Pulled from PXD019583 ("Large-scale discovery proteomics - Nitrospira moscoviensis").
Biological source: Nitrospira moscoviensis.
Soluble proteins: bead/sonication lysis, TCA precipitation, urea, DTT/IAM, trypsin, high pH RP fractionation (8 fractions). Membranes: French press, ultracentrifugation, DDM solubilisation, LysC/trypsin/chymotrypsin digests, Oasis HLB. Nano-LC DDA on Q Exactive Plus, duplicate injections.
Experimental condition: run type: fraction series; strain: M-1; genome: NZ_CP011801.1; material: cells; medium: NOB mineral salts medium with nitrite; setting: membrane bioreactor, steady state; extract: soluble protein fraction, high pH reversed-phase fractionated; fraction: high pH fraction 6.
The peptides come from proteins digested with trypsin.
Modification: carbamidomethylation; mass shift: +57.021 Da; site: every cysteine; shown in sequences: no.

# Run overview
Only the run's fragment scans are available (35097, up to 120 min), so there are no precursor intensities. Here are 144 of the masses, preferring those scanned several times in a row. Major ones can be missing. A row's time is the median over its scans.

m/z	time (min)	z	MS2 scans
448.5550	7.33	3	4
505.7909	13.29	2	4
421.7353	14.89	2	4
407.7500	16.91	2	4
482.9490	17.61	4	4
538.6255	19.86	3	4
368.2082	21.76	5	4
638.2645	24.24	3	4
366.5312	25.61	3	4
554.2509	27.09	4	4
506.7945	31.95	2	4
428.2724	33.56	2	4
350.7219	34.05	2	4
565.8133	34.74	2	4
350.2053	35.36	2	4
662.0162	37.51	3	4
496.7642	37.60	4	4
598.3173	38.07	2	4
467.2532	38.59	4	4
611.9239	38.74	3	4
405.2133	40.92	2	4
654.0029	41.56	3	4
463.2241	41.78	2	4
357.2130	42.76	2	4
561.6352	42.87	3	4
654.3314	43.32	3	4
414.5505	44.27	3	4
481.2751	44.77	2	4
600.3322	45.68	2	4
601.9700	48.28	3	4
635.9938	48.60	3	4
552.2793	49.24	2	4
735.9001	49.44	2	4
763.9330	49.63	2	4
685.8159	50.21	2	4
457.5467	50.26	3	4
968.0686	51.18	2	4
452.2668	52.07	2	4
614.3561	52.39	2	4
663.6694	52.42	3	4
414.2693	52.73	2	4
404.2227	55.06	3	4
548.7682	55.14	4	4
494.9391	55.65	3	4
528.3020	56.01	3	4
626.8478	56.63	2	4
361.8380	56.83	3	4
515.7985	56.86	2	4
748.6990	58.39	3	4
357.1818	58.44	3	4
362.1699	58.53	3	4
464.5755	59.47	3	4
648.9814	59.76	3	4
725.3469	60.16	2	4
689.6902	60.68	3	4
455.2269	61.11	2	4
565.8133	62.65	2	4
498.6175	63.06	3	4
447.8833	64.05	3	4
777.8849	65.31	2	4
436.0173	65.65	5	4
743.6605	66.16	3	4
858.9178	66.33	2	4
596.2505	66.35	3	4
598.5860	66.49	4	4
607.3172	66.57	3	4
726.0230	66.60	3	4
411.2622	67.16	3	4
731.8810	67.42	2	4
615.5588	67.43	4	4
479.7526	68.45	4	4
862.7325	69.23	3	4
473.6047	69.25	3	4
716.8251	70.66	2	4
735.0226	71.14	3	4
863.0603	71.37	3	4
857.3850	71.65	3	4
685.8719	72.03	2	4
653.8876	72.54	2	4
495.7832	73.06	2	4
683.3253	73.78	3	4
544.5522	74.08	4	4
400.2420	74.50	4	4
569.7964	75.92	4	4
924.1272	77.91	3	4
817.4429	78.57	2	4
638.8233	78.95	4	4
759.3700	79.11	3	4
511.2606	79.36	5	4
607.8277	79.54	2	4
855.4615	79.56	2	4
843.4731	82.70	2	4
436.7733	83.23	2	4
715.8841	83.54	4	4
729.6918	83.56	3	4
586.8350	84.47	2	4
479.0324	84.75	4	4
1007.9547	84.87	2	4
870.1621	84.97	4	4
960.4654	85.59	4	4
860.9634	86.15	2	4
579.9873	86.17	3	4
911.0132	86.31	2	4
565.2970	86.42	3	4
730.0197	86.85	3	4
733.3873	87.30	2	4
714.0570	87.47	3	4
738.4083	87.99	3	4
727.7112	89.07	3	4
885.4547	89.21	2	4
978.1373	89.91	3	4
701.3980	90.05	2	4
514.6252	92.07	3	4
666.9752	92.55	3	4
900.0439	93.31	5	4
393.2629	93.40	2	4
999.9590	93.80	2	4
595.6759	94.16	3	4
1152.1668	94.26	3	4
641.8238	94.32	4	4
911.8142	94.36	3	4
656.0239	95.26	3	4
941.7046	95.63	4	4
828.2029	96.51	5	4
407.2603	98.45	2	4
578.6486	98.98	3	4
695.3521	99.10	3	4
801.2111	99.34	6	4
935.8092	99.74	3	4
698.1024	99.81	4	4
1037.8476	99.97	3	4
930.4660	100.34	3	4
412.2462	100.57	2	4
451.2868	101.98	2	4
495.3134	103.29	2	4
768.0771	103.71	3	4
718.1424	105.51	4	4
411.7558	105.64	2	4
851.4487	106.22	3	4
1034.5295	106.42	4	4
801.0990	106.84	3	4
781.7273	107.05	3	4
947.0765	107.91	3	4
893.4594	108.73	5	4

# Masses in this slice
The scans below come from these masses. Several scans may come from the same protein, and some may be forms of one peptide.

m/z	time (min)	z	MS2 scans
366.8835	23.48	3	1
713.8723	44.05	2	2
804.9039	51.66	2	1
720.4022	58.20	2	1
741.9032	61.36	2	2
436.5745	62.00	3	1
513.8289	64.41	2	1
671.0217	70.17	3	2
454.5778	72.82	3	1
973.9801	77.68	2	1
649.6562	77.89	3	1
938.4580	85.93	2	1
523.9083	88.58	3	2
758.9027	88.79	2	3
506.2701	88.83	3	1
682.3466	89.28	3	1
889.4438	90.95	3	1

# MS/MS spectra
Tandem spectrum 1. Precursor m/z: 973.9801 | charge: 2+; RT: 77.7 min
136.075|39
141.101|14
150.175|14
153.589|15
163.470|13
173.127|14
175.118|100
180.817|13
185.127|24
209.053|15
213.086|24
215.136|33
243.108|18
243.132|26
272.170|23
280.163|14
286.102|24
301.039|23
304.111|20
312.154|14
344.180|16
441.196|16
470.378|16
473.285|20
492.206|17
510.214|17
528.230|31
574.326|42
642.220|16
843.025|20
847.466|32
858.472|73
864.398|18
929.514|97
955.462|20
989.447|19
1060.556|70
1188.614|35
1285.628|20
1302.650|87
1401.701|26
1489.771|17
Call: ELTDSVNQMAGNLTAQVR [99%]
Protein: histidine kinase (NITMOv2_2703, A0A0K2GE31)
Peak labels:
ion	m/z
y1	175.118
y4	473.285
y5	574.326
y8	858.472
y9	929.514
y10	1060.556
y11	1188.614
y12	1302.650
y13	1401.701
b2	243.132
b3	344.180
y12-NH3	1285.628
b4-H2O	441.196
b5-H2O	528.230
a2	215.136
internal NQ	243.108
internal TDS-H2O	286.102
internal TDS	304.111

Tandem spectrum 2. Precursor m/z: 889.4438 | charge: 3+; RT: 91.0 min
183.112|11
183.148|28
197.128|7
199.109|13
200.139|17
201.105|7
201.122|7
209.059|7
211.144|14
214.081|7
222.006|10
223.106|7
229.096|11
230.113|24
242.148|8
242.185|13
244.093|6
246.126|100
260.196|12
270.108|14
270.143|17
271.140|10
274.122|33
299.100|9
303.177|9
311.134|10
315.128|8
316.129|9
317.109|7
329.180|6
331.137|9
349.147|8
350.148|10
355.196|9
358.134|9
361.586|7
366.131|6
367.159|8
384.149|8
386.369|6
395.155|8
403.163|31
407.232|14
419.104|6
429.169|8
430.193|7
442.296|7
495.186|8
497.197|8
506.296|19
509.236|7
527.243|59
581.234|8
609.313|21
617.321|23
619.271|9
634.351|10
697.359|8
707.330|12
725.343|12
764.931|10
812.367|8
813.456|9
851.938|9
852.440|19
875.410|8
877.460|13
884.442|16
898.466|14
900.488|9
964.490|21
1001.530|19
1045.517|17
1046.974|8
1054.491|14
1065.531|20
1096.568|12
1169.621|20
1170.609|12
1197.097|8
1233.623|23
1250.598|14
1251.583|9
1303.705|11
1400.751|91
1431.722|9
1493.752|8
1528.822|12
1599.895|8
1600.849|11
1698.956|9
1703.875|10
Call: CLEAGASDYVAKPVNTEQLLSMLR as its M+1 isotope [90%]
Protein: histidine kinase (NITMOv2_2703, A0A0K2GE31)
Peak labels:
ion	m/z
y11	1303.705
y12	1400.751
y13²⁺	764.931
y14	1599.895
y15	1698.956
y20²⁺	1096.568
b2	274.122
b3	403.163
a2	246.126
internal SDY	366.131

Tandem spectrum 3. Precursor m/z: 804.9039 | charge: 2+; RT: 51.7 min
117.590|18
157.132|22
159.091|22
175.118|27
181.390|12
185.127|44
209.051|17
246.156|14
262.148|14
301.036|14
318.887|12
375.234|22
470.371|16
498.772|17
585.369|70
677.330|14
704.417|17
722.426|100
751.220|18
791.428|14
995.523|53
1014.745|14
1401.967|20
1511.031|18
Call: IAADGWSADHPILSR [99%]
Protein: histidine kinase (NITMOv2_2703, A0A0K2GE31)
Peak labels:
ion	m/z
y1	175.118
y2	262.148
y3	375.234
y5	585.369
y6	722.426
y9	995.523
y12²⁺	677.330
b2	185.127
y6-H2O	704.417
a2	157.132
immonium W	159.091

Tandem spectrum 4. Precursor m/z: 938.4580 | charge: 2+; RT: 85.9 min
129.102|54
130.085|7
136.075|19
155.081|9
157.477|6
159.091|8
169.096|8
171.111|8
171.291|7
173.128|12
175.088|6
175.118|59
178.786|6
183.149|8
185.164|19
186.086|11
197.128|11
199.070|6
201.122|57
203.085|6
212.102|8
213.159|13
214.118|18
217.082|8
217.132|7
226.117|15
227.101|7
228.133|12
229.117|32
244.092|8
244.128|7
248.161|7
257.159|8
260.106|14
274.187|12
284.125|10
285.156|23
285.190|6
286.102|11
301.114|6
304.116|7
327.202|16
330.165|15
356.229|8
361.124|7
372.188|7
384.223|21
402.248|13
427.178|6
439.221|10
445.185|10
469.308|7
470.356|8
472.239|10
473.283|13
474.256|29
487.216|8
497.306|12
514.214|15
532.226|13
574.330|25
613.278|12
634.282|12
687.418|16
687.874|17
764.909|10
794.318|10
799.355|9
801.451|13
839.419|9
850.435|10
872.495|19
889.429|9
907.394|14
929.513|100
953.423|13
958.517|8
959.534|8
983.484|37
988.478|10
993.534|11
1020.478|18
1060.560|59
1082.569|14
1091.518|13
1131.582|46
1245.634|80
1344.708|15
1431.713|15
Call: DLTDSVNAMGANLTAQVR [99%]
Protein: histidine kinase (NITMOv2_2703, A0A0K2GE31)
Peak labels:
ion	m/z
y1	175.118
y2	274.187
y3	402.248
y4	473.283
y5	574.330
y6	687.418
y7	801.451
y8	872.495
y9	929.513
y10	1060.560
y11	1131.582
y12	1245.634
y13	1344.708
y14	1431.713
b2	229.117
b3	330.165
b4	445.185
b5	532.226
y2-NH3	257.159
b4-H2O	427.178
b5-H2O	514.214
b6-H2O	613.278
b8-NH3	799.355
a2	201.122
internal AM-CO	175.088
internal NA	186.086
internal TD-H2O	199.070
internal AM	203.085
internal VN	214.118
internal TD	217.082
internal NL	228.133
internal AMG	260.106
internal VNA	285.156
internal SVNA	372.188
Likely co-fragmented peptide: SIDKDLLAILCCPETK (2+), giving y2 248.161, y4 474.256, y5 634.282, y6 794.318, y7 907.394, y8 1020.478, y9 1091.518

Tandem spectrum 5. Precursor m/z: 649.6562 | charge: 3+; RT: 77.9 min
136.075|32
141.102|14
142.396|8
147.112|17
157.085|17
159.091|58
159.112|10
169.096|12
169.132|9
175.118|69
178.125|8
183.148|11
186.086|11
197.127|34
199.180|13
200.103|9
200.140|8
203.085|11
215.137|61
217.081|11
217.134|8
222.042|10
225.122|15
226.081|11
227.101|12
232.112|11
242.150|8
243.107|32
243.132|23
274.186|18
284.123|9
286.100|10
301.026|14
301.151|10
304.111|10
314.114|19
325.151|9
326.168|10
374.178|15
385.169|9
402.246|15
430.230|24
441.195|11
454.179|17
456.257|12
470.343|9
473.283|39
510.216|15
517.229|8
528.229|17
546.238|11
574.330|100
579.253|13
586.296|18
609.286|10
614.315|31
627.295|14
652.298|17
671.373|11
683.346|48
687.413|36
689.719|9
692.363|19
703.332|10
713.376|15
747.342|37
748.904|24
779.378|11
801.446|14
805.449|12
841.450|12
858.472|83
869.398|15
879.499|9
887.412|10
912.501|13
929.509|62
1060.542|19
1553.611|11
The same neutral mass as scan 1, at another charge and at about the same time. The peaks in common include that scan's b2, y1, y4, y5, y8, y9 and y10.
Call: ELTDSVNQMAGNLTAQVR [99%]
Protein: histidine kinase (NITMOv2_2703, A0A0K2GE31)
Peak labels:
ion	m/z
y1	175.118
y2	274.186
y3	402.246
y4	473.283
y5	574.330
y6	687.413
y7	801.446
y8	858.472
y9	929.509
y10	1060.542
b2	243.132
b5	546.238
b8	887.412
y4-NH3	456.257
y8-NH3	841.450
y9-NH3	912.501
y11-NH3²⁺	586.296
y13-H2O²⁺	692.363
b2-H2O	225.122
b3-H2O	326.168
b4-H2O	441.195
b5-H2O	528.229
b6-H2O	627.295
b8-H2O	869.398
a2	215.137
internal AQ	200.103
internal MA	203.085
internal TD	217.081
internal NQ	243.107
internal TDS-H2O	286.100
internal SVN	301.151
internal TDS	304.111

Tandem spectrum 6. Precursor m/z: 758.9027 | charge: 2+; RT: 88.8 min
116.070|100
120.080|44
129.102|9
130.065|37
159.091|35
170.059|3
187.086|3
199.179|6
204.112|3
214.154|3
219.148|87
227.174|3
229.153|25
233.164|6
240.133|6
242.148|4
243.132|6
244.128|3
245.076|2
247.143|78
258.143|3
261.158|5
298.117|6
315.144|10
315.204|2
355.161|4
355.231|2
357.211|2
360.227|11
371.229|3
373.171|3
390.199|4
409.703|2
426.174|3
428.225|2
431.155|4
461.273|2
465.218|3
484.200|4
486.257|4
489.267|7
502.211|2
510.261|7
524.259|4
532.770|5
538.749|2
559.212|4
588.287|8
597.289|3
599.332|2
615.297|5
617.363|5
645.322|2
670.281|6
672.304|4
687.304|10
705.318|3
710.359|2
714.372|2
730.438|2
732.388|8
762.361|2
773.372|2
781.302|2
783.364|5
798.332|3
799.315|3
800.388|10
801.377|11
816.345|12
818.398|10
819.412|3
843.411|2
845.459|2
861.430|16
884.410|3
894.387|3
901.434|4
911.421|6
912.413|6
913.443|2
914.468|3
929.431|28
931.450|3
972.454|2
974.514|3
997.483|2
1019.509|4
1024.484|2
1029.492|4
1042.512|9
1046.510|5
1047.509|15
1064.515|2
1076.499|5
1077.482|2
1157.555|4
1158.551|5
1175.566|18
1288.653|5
Call: VFIEKDEWQLLP [99%]
Protein: Uncharacterized protein (NITMOv2_1100, A0A0K2G985)
Peak labels:
ion	m/z
y1	116.070
y2	229.153
b2	247.143
b3	360.227
b4	489.267
b5	617.363
b6	732.388
b7	861.430
b8	1047.509
b8²⁺	524.259
b9	1175.566
b9²⁺	588.287
b10	1288.653
b6-H2O	714.372
b8-H2O	1029.492
b9-H2O	1157.555
b9-NH3	1158.551
a2	219.148
a4	461.273
a8	1019.509
internal LL-CO	199.179
internal QL-CO	214.154
internal LL	227.174
internal FI-CO	233.164
internal EK-H2O	240.133
internal QL	242.148
internal IE	243.132
internal KD	244.128
internal DE	245.076
internal EK	258.143
internal FI	261.158
internal WQ	315.144
internal EKD-H2O	355.161
internal QLL	355.231
internal IEK	371.229
internal EKD	373.171
internal FIE	390.199
internal WQL	428.225
internal DEW	431.155
internal EKDE	502.211
internal DEWQ	559.212
immonium F	120.080
immonium W	159.091

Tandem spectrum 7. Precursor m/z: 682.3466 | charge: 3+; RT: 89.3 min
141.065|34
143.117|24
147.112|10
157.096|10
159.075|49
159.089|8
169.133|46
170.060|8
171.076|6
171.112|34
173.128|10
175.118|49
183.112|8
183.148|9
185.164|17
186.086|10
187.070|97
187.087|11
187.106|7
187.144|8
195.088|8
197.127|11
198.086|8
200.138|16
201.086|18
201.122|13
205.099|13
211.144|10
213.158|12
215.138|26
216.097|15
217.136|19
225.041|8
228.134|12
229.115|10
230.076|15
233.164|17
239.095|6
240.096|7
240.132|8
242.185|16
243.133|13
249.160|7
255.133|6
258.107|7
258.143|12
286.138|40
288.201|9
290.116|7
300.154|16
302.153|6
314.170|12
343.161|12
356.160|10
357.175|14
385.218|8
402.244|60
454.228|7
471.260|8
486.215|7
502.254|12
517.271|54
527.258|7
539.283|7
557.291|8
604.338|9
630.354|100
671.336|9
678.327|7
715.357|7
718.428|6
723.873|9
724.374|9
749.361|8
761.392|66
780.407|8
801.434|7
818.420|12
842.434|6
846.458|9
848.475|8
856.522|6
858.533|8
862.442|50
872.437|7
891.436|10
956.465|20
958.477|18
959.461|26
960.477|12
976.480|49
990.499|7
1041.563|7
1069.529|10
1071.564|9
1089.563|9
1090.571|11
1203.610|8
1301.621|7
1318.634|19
Call: GEVAELKDNINTMIDNLR [99%]
Protein: histidine kinase (NITMOv2_2703, A0A0K2GE31)
Peak labels:
ion	m/z
y1	175.118
y2	288.201
y3	402.244
y4	517.271
y5	630.354
y6	761.392
y7	862.442
y8	976.480
y9	1089.563
y10	1203.610
y11	1318.634
y12²⁺	723.873
y13²⁺	780.407
b2	187.070
b3	286.138
b4	357.175
b5	486.215
b9	956.465
y3-NH3	385.218
y8-H2O	958.477
y8-NH3	959.461
y9-H2O	1071.564
y11-NH3	1301.621
y12-NH3²⁺	715.357
a2	159.075
a3	258.143
internal VA-CO	143.117
internal VA	171.112
internal NT-H2O	198.086
internal NI-CO	200.138
internal AE	201.086
internal EV-CO	201.122
internal EL-CO	215.138
internal NT	216.097
internal NI	228.134
internal EV	229.115
internal DN	230.076
internal LK	242.185
internal EL	243.133
internal EVA	300.154
internal AEL	314.170
internal DNI	343.161
y12²⁺ isotope	724.374
y9 isotope	1090.571

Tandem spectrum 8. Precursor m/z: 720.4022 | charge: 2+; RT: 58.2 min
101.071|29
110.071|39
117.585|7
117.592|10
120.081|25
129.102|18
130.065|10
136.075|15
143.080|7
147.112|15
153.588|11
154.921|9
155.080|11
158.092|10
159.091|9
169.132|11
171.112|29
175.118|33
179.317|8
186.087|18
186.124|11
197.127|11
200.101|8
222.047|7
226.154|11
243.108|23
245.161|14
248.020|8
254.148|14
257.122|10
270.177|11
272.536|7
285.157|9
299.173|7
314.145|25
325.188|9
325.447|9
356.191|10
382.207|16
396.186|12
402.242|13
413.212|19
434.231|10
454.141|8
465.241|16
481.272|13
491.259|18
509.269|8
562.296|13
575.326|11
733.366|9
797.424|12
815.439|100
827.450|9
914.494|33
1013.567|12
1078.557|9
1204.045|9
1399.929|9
Call: LGGQAVVPGVAGTWK [99%]
Protein: histidine kinase (NITMOv2_2703, A0A0K2GE31)
Peak labels:
ion	m/z
y1	147.112
y4	491.259
y5	562.296
y8	815.439
y10	1013.567
b2	171.112
b4	356.191
y1-H2O	129.102
y8-H2O	797.424
b6-NH3	509.269
internal GGQ	243.108
internal VPG	254.148
internal GQA	257.122
internal GVAG	285.157
internal QAV	299.173
internal GGQA	314.145
internal PGVA	325.188
internal PGVAG	382.207
immonium Q	101.071
immonium W	159.091

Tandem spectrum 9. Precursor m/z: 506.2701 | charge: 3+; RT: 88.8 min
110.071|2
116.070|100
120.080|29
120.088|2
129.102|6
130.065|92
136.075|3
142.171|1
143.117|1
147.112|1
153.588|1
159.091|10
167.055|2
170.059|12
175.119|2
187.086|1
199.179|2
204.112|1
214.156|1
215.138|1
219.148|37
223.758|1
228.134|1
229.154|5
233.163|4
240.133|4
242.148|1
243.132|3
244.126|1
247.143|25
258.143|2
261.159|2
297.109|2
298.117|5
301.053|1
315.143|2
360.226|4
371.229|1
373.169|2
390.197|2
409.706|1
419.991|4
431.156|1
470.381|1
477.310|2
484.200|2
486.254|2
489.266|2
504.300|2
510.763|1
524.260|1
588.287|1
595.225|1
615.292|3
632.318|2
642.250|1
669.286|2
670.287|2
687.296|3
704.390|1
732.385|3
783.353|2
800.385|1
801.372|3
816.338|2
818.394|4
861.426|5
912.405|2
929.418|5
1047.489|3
The same neutral mass as scan 6, in a different charge state and at about the same time. Recurring here: that scan's b3, b4, b6, b7, b8²⁺, b9²⁺, y1 and y2.
Call: VFIEKDEWQLLP [99%]
Protein: Uncharacterized protein (NITMOv2_1100, A0A0K2G985)
Peak labels:
ion	m/z
y1	116.070
y2	229.154
b2	247.143
b3	360.226
b4	489.266
b6	732.385
b7	861.426
b8²⁺	524.260
b9²⁺	588.287
a2	219.148
a6	704.390
internal IE-CO	215.138
internal FI-CO	233.163
internal EK-H2O	240.133
internal QL	242.148
internal IE	243.132
internal KD	244.126
internal EK	258.143
internal FI	261.159
internal WQ	315.143
internal IEK	371.229
internal EKD	373.169
internal FIE	390.197
internal DEW	431.156
internal IEKD	486.254
immonium F	120.080
immonium W	159.091

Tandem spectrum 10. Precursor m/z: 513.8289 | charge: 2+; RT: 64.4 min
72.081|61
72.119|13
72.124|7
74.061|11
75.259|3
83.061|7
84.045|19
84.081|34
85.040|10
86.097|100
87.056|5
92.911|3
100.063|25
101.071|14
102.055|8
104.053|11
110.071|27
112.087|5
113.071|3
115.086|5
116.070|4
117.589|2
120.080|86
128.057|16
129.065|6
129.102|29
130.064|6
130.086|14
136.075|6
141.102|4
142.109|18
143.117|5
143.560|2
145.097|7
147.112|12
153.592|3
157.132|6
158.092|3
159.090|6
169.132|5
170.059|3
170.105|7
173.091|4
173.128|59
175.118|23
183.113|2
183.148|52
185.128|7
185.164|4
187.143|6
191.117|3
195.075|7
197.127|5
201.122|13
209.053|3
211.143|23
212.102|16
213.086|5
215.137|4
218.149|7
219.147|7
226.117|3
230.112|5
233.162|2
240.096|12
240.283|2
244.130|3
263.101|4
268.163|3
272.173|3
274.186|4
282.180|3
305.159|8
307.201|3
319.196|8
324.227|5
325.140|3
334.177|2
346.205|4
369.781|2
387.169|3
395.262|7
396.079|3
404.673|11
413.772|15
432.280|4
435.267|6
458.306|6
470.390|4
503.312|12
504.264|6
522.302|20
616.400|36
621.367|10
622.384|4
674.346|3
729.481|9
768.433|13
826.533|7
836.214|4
Call: SLPILALTAK [99%]
Protein: histidine kinase (NITMOv2_2703, A0A0K2GE31)
Peak labels:
ion	m/z
y1	147.112
y2	218.149
y3	319.196
y4	432.280
y5	503.312
y6	616.400
y7	729.481
y8	826.533
y8²⁺	413.772
b2	201.122
y1-H2O	129.102
y1-NH3	130.086
b2-H2O	183.113
a2	173.128
internal LPI	324.227
internal PILA	395.262
immonium T	74.061
immonium K-NH3	84.081
immonium L/I	86.097
Likely co-fragmented peptide: QEFVSLFR (2+), giving y1 175.118, y3 435.267, y4 522.302, y5 621.367, y6 768.433

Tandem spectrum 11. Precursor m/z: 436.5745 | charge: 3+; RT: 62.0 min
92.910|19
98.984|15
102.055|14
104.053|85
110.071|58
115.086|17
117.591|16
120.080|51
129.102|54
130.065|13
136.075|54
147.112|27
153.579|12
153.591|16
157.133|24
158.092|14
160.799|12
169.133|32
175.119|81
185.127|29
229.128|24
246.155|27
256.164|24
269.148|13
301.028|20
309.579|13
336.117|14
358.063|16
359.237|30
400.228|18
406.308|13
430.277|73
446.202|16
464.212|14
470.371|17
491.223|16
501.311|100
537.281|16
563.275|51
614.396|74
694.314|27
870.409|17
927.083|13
Call: KGYDVMLAALAR [99%]
Protein: Putative Glycosyl transferase group 1 (NITMOv2_3514, A0A0K2GG46)
Peak labels:
ion	m/z
y1	175.119
y2	246.155
y3	359.237
y4	430.277
y5	501.311
y6	614.396
b4	464.212
b5	563.275
b6	694.314
y1-NH3	158.092
y2-NH3	229.128
b4-H2O	446.202
internal LA-CO	157.133
internal LA	185.127
internal LAA	256.164
internal GYD	336.117
immonium M	104.053
immonium Y	136.075

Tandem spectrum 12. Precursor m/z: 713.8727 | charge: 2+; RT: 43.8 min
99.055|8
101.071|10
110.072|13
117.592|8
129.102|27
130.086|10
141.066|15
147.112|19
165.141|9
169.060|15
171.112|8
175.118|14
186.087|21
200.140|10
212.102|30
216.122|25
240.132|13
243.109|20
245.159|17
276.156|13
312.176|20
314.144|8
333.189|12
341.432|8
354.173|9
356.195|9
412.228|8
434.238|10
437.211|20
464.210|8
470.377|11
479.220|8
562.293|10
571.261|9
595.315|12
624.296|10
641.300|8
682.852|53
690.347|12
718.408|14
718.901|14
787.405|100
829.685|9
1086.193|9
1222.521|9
Call: LGGQANVPGAAGTWK [99%]
Protein: histidine kinase (NITMOv2_2703, A0A0K2GE31)
Peak labels:
ion	m/z
y1	147.112
y2	333.189
y3	434.238
y5	562.293
y7	690.347
y8	787.405
b2	171.112
b4	356.195
y1-H2O	129.102
y1-NH3	130.086
a3	200.140
internal GGQ	243.109
internal QAN	314.144
internal PGAAG	354.173
immonium Q	101.071

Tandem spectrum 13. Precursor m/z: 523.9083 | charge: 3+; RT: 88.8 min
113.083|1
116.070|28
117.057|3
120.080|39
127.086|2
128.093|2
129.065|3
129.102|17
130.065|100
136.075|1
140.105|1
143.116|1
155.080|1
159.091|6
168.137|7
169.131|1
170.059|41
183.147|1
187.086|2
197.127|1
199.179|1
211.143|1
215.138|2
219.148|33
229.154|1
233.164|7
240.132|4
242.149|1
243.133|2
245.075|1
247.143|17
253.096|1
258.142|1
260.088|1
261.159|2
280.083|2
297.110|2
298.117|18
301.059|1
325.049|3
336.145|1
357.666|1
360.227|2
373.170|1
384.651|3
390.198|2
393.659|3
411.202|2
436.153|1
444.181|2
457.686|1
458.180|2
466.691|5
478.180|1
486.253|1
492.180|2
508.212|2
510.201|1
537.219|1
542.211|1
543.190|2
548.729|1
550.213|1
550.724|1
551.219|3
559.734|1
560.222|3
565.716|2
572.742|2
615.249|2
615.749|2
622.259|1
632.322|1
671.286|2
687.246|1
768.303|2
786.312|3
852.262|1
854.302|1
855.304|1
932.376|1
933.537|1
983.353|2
Call: VFIEKDEWQLLP with an iron(III) ion in place of three protons (+52.911 Da) (unlocalised) [40%]
Protein: Uncharacterized protein (NITMOv2_1100, A0A0K2G985), if the peptide is right
Peak labels:
ion	m/z
y1	116.070
y2	229.154
b2	247.143
b3	360.227
b10²⁺	671.286
y2-H2O	211.143
a2	219.148
internal EKD	373.170
internal FIE	390.198
internal IEKD	486.253
immonium F	120.080
immonium W	159.091

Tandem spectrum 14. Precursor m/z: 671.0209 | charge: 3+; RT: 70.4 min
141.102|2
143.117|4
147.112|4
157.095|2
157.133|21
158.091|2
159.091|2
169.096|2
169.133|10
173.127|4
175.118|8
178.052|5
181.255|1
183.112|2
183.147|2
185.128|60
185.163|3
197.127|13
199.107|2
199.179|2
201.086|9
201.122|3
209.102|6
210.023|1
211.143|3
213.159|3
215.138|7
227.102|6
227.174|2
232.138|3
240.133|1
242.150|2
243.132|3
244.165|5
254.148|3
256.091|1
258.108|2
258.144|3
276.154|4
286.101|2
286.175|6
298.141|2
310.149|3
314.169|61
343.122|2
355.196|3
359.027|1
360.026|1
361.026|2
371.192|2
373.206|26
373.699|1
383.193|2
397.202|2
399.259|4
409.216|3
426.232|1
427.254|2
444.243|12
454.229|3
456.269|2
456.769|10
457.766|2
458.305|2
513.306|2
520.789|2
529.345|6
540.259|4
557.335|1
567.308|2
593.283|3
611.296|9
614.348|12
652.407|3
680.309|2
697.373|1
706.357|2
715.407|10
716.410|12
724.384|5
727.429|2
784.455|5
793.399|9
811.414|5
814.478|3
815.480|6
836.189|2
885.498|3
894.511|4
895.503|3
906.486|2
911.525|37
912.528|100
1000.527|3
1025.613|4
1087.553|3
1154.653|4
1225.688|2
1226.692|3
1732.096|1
Call: AHTVMALSISDTGIGIAPEK [99%]
Protein: histidine kinase (NITMOv2_2703, A0A0K2GE31)
Peak labels:
ion	m/z
y1	147.112
y2	276.154
y3	373.206
y4	444.243
y5	557.335
y6	614.348
y7	727.429
y8	784.455
y9	885.498
y10	1000.527
y11	1087.553
b2	209.102
b3	310.149
b4	409.216
b5	540.259
b6	611.296
b7	724.384
b8	811.414
y2-H2O	258.144
y3-H2O	355.196
y4-H2O	426.232
b6-H2O	593.283
b7-H2O	706.357
b8-H2O	793.399
b8-H2O²⁺	397.202
b9-H2O	906.486
internal GIA	242.150
internal APE	298.141

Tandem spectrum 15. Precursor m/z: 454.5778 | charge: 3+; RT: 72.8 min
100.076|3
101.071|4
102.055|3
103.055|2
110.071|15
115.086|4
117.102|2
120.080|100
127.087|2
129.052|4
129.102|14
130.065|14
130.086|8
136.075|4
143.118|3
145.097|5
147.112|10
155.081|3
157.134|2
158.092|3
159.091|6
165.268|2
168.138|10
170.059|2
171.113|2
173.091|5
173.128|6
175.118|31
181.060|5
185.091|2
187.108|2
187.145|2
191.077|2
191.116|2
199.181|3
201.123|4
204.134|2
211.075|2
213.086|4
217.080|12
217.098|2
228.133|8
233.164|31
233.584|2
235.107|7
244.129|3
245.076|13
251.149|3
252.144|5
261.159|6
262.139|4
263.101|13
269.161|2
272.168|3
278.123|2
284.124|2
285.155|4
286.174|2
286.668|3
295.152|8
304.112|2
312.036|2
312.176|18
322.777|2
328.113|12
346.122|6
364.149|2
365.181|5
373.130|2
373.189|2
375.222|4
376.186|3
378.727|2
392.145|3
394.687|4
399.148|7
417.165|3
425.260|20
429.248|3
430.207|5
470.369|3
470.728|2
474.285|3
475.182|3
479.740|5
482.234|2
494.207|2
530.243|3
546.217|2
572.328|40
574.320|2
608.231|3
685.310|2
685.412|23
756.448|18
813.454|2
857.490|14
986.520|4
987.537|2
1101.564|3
Call: LFDETALFLHR [99%]
Protein: histidine kinase (NITMOv2_2703, A0A0K2GE31)
Peak labels:
ion	m/z
y1	175.118
y2	312.176
y3	425.260
y4	572.328
y4²⁺	286.668
y5	685.412
y6	756.448
y6²⁺	378.727
y7	857.490
y7²⁺	429.248
y9	1101.564
b2	261.159
b3	376.186
y1-NH3	158.092
y2-NH3	295.152
a2	233.164
internal TA-CO	145.097
internal TA-H2O	155.081
internal TA	173.091
internal DE-CO	217.080
internal FD-CO	235.107
internal DE	245.076
internal LH	251.149
internal FD	263.101
internal TAL	286.174
internal DET-H2O	328.113
internal DET	346.122
internal FDE	392.145
immonium E	102.055
immonium H	110.071
immonium F	120.080

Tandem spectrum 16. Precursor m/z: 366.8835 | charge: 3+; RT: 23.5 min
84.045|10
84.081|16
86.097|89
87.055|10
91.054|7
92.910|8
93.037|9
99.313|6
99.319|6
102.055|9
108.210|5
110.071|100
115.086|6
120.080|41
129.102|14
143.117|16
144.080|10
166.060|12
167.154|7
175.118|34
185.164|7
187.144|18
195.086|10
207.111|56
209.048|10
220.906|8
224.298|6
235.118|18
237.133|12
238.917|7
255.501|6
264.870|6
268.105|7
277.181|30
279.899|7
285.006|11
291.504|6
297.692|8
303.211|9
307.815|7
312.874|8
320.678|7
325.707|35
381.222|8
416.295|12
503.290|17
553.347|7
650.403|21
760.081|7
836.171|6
Call: SFITPHLKR [99%]
Protein: histidine kinase (NITMOv2_2703, A0A0K2GE31)
Peak labels:
ion	m/z
y1	175.118
y2	303.211
y3	416.295
y4	553.347
y4²⁺	277.181
y5	650.403
y5²⁺	325.707
a2	207.111
internal PH	235.118
immonium K-NH3	84.081
immonium L/I	86.097
immonium H	110.071
immonium F	120.080

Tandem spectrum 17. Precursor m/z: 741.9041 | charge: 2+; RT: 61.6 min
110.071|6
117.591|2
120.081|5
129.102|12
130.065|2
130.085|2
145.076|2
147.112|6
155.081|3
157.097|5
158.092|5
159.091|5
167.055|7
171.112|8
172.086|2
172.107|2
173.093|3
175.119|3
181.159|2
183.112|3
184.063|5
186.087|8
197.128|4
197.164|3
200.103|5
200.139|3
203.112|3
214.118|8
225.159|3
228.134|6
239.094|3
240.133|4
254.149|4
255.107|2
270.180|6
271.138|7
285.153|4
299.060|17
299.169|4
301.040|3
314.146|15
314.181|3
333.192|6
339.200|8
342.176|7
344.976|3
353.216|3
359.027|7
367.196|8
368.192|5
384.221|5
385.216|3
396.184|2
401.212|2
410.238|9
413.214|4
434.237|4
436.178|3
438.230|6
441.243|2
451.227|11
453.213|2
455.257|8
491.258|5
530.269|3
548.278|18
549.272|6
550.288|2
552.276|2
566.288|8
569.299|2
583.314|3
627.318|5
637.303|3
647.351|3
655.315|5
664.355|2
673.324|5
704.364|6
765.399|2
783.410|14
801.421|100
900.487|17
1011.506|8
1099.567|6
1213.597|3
Call: LGVNAQVPGVGGTWK [99%]
Protein: histidine kinase (NITMOv2_2703, A0A0K2GE31)
Peak labels:
ion	m/z
y1	147.112
y2	333.192
y3	434.237
y4	491.258
y5	548.278
y6	647.351
y7	704.364
y8	801.421
y8²⁺	401.212
y9	900.487
y11	1099.567
y11²⁺	550.288
b2	171.112
b3	270.180
b4	384.221
b5	455.257
b6	583.314
y1-H2O	129.102
y1-NH3	130.085
y5-H2O	530.269
y8-H2O	783.410
y10-NH3	1011.506
b4-NH3	367.196
b5-NH3	438.230
b6-NH3	566.288
internal PG	155.081
internal GV	157.097
internal NA-CO	158.092
internal AQ-CO	172.107
internal NA	186.087
internal VP	197.128
internal AQ	200.103
internal QV-CO	200.139
internal VN	214.118
internal QV	228.134
internal VPG	254.149
internal GVN	271.138
internal VNA	285.153
internal AQV	299.169
internal NAQ	314.146
internal GVNA	342.176
internal VPGV	353.216
internal PGVGG	368.192
internal VNAQ	413.214
immonium W	159.091

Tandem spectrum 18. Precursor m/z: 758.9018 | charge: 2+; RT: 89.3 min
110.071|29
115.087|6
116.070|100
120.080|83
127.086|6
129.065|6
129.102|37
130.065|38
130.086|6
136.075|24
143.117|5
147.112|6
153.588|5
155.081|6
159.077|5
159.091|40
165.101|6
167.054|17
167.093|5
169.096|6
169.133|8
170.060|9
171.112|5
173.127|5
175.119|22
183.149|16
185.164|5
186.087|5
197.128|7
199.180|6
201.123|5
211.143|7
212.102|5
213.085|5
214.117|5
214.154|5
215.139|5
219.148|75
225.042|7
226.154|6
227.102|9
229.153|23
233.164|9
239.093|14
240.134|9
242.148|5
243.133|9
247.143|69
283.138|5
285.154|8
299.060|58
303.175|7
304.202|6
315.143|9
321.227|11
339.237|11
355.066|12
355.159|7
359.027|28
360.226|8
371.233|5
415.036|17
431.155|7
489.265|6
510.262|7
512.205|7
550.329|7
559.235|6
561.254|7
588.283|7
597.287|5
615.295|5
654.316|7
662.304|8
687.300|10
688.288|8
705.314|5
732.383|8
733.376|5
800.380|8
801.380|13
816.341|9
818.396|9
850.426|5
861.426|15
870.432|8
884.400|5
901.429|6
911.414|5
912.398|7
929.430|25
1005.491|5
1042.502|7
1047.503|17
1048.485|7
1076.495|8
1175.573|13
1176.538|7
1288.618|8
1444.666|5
The same neutral mass as scan 9, at another charge and at about the same time. Shared peaks include scan 9's b2, b3, b4, b6, b7, b9²⁺, y1 and y2.
Call: VFIEKDEWQLLP [99%]
Protein: Uncharacterized protein (NITMOv2_1100, A0A0K2G985)
Peak labels:
ion	m/z
y1	116.070
y2	229.153
b2	247.143
b3	360.226
b4	489.265
b6	732.383
b7	861.426
b8	1047.503
b9	1175.573
b9²⁺	588.283
y2-H2O	211.143
a2	219.148
internal DEW	431.155
immonium F	120.080
immonium W	159.091

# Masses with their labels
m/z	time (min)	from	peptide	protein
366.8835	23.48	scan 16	SFITPHLKR	histidine kinase (A0A0K2GE31)
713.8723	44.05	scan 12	LGGQANVPGAAGTWK	histidine kinase (A0A0K2GE31)
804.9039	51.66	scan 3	IAADGWSADHPILSR	histidine kinase (A0A0K2GE31)
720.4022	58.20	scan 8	LGGQAVVPGVAGTWK	histidine kinase (A0A0K2GE31)
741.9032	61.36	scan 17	LGVNAQVPGVGGTWK	histidine kinase (A0A0K2GE31)
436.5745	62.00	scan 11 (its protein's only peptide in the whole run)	KGYDVMLAALAR	Putative Glycosyl transferase group 1 (A0A0K2GG46) (rests on one peptide)
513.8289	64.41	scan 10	SLPILALTAK	histidine kinase (A0A0K2GE31)
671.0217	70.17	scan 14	AHTVMALSISDTGIGIAPEK	histidine kinase (A0A0K2GE31)
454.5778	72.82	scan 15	LFDETALFLHR	histidine kinase (A0A0K2GE31)
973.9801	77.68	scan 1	ELTDSVNQMAGNLTAQVR	histidine kinase (A0A0K2GE31)
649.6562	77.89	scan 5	ELTDSVNQMAGNLTAQVR	histidine kinase (A0A0K2GE31)
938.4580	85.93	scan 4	DLTDSVNAMGANLTAQVR	histidine kinase (A0A0K2GE31)
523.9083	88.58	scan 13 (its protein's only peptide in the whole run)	VFIEKDEWQLLP + an iron(III) ion in place of three protons (+52.911 Da) (site open) (only a guess)	Uncharacterized protein (A0A0K2G985), if the peptide is right (rests on one peptide)
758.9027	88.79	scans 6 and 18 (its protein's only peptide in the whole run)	VFIEKDEWQLLP	Uncharacterized protein (A0A0K2G985) (rests on one peptide)
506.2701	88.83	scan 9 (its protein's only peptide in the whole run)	VFIEKDEWQLLP	Uncharacterized protein (A0A0K2G985) (rests on one peptide)
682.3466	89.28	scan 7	GEVAELKDNINTMIDNLR	histidine kinase (A0A0K2GE31)
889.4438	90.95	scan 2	CLEAGASDYVAKPVNTEQLLSMLR as its M+1 isotope	histidine kinase (A0A0K2GE31)

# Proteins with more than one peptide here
- Scans 1, 2, 3, 4, 5, 7, 8, 10, 12, 14, 15, 16 and 17: 12 peptides of histidine kinase (NITMOv2_2703, A0A0K2GE31). These scans cover residues 206-223, 283-297, 375-389, 942-959, 1111-1125, 1167-1184, 1571-1605, 1826-1834, 1943-1953, 2053-2062 and 2071-2094 of its 2099 residues.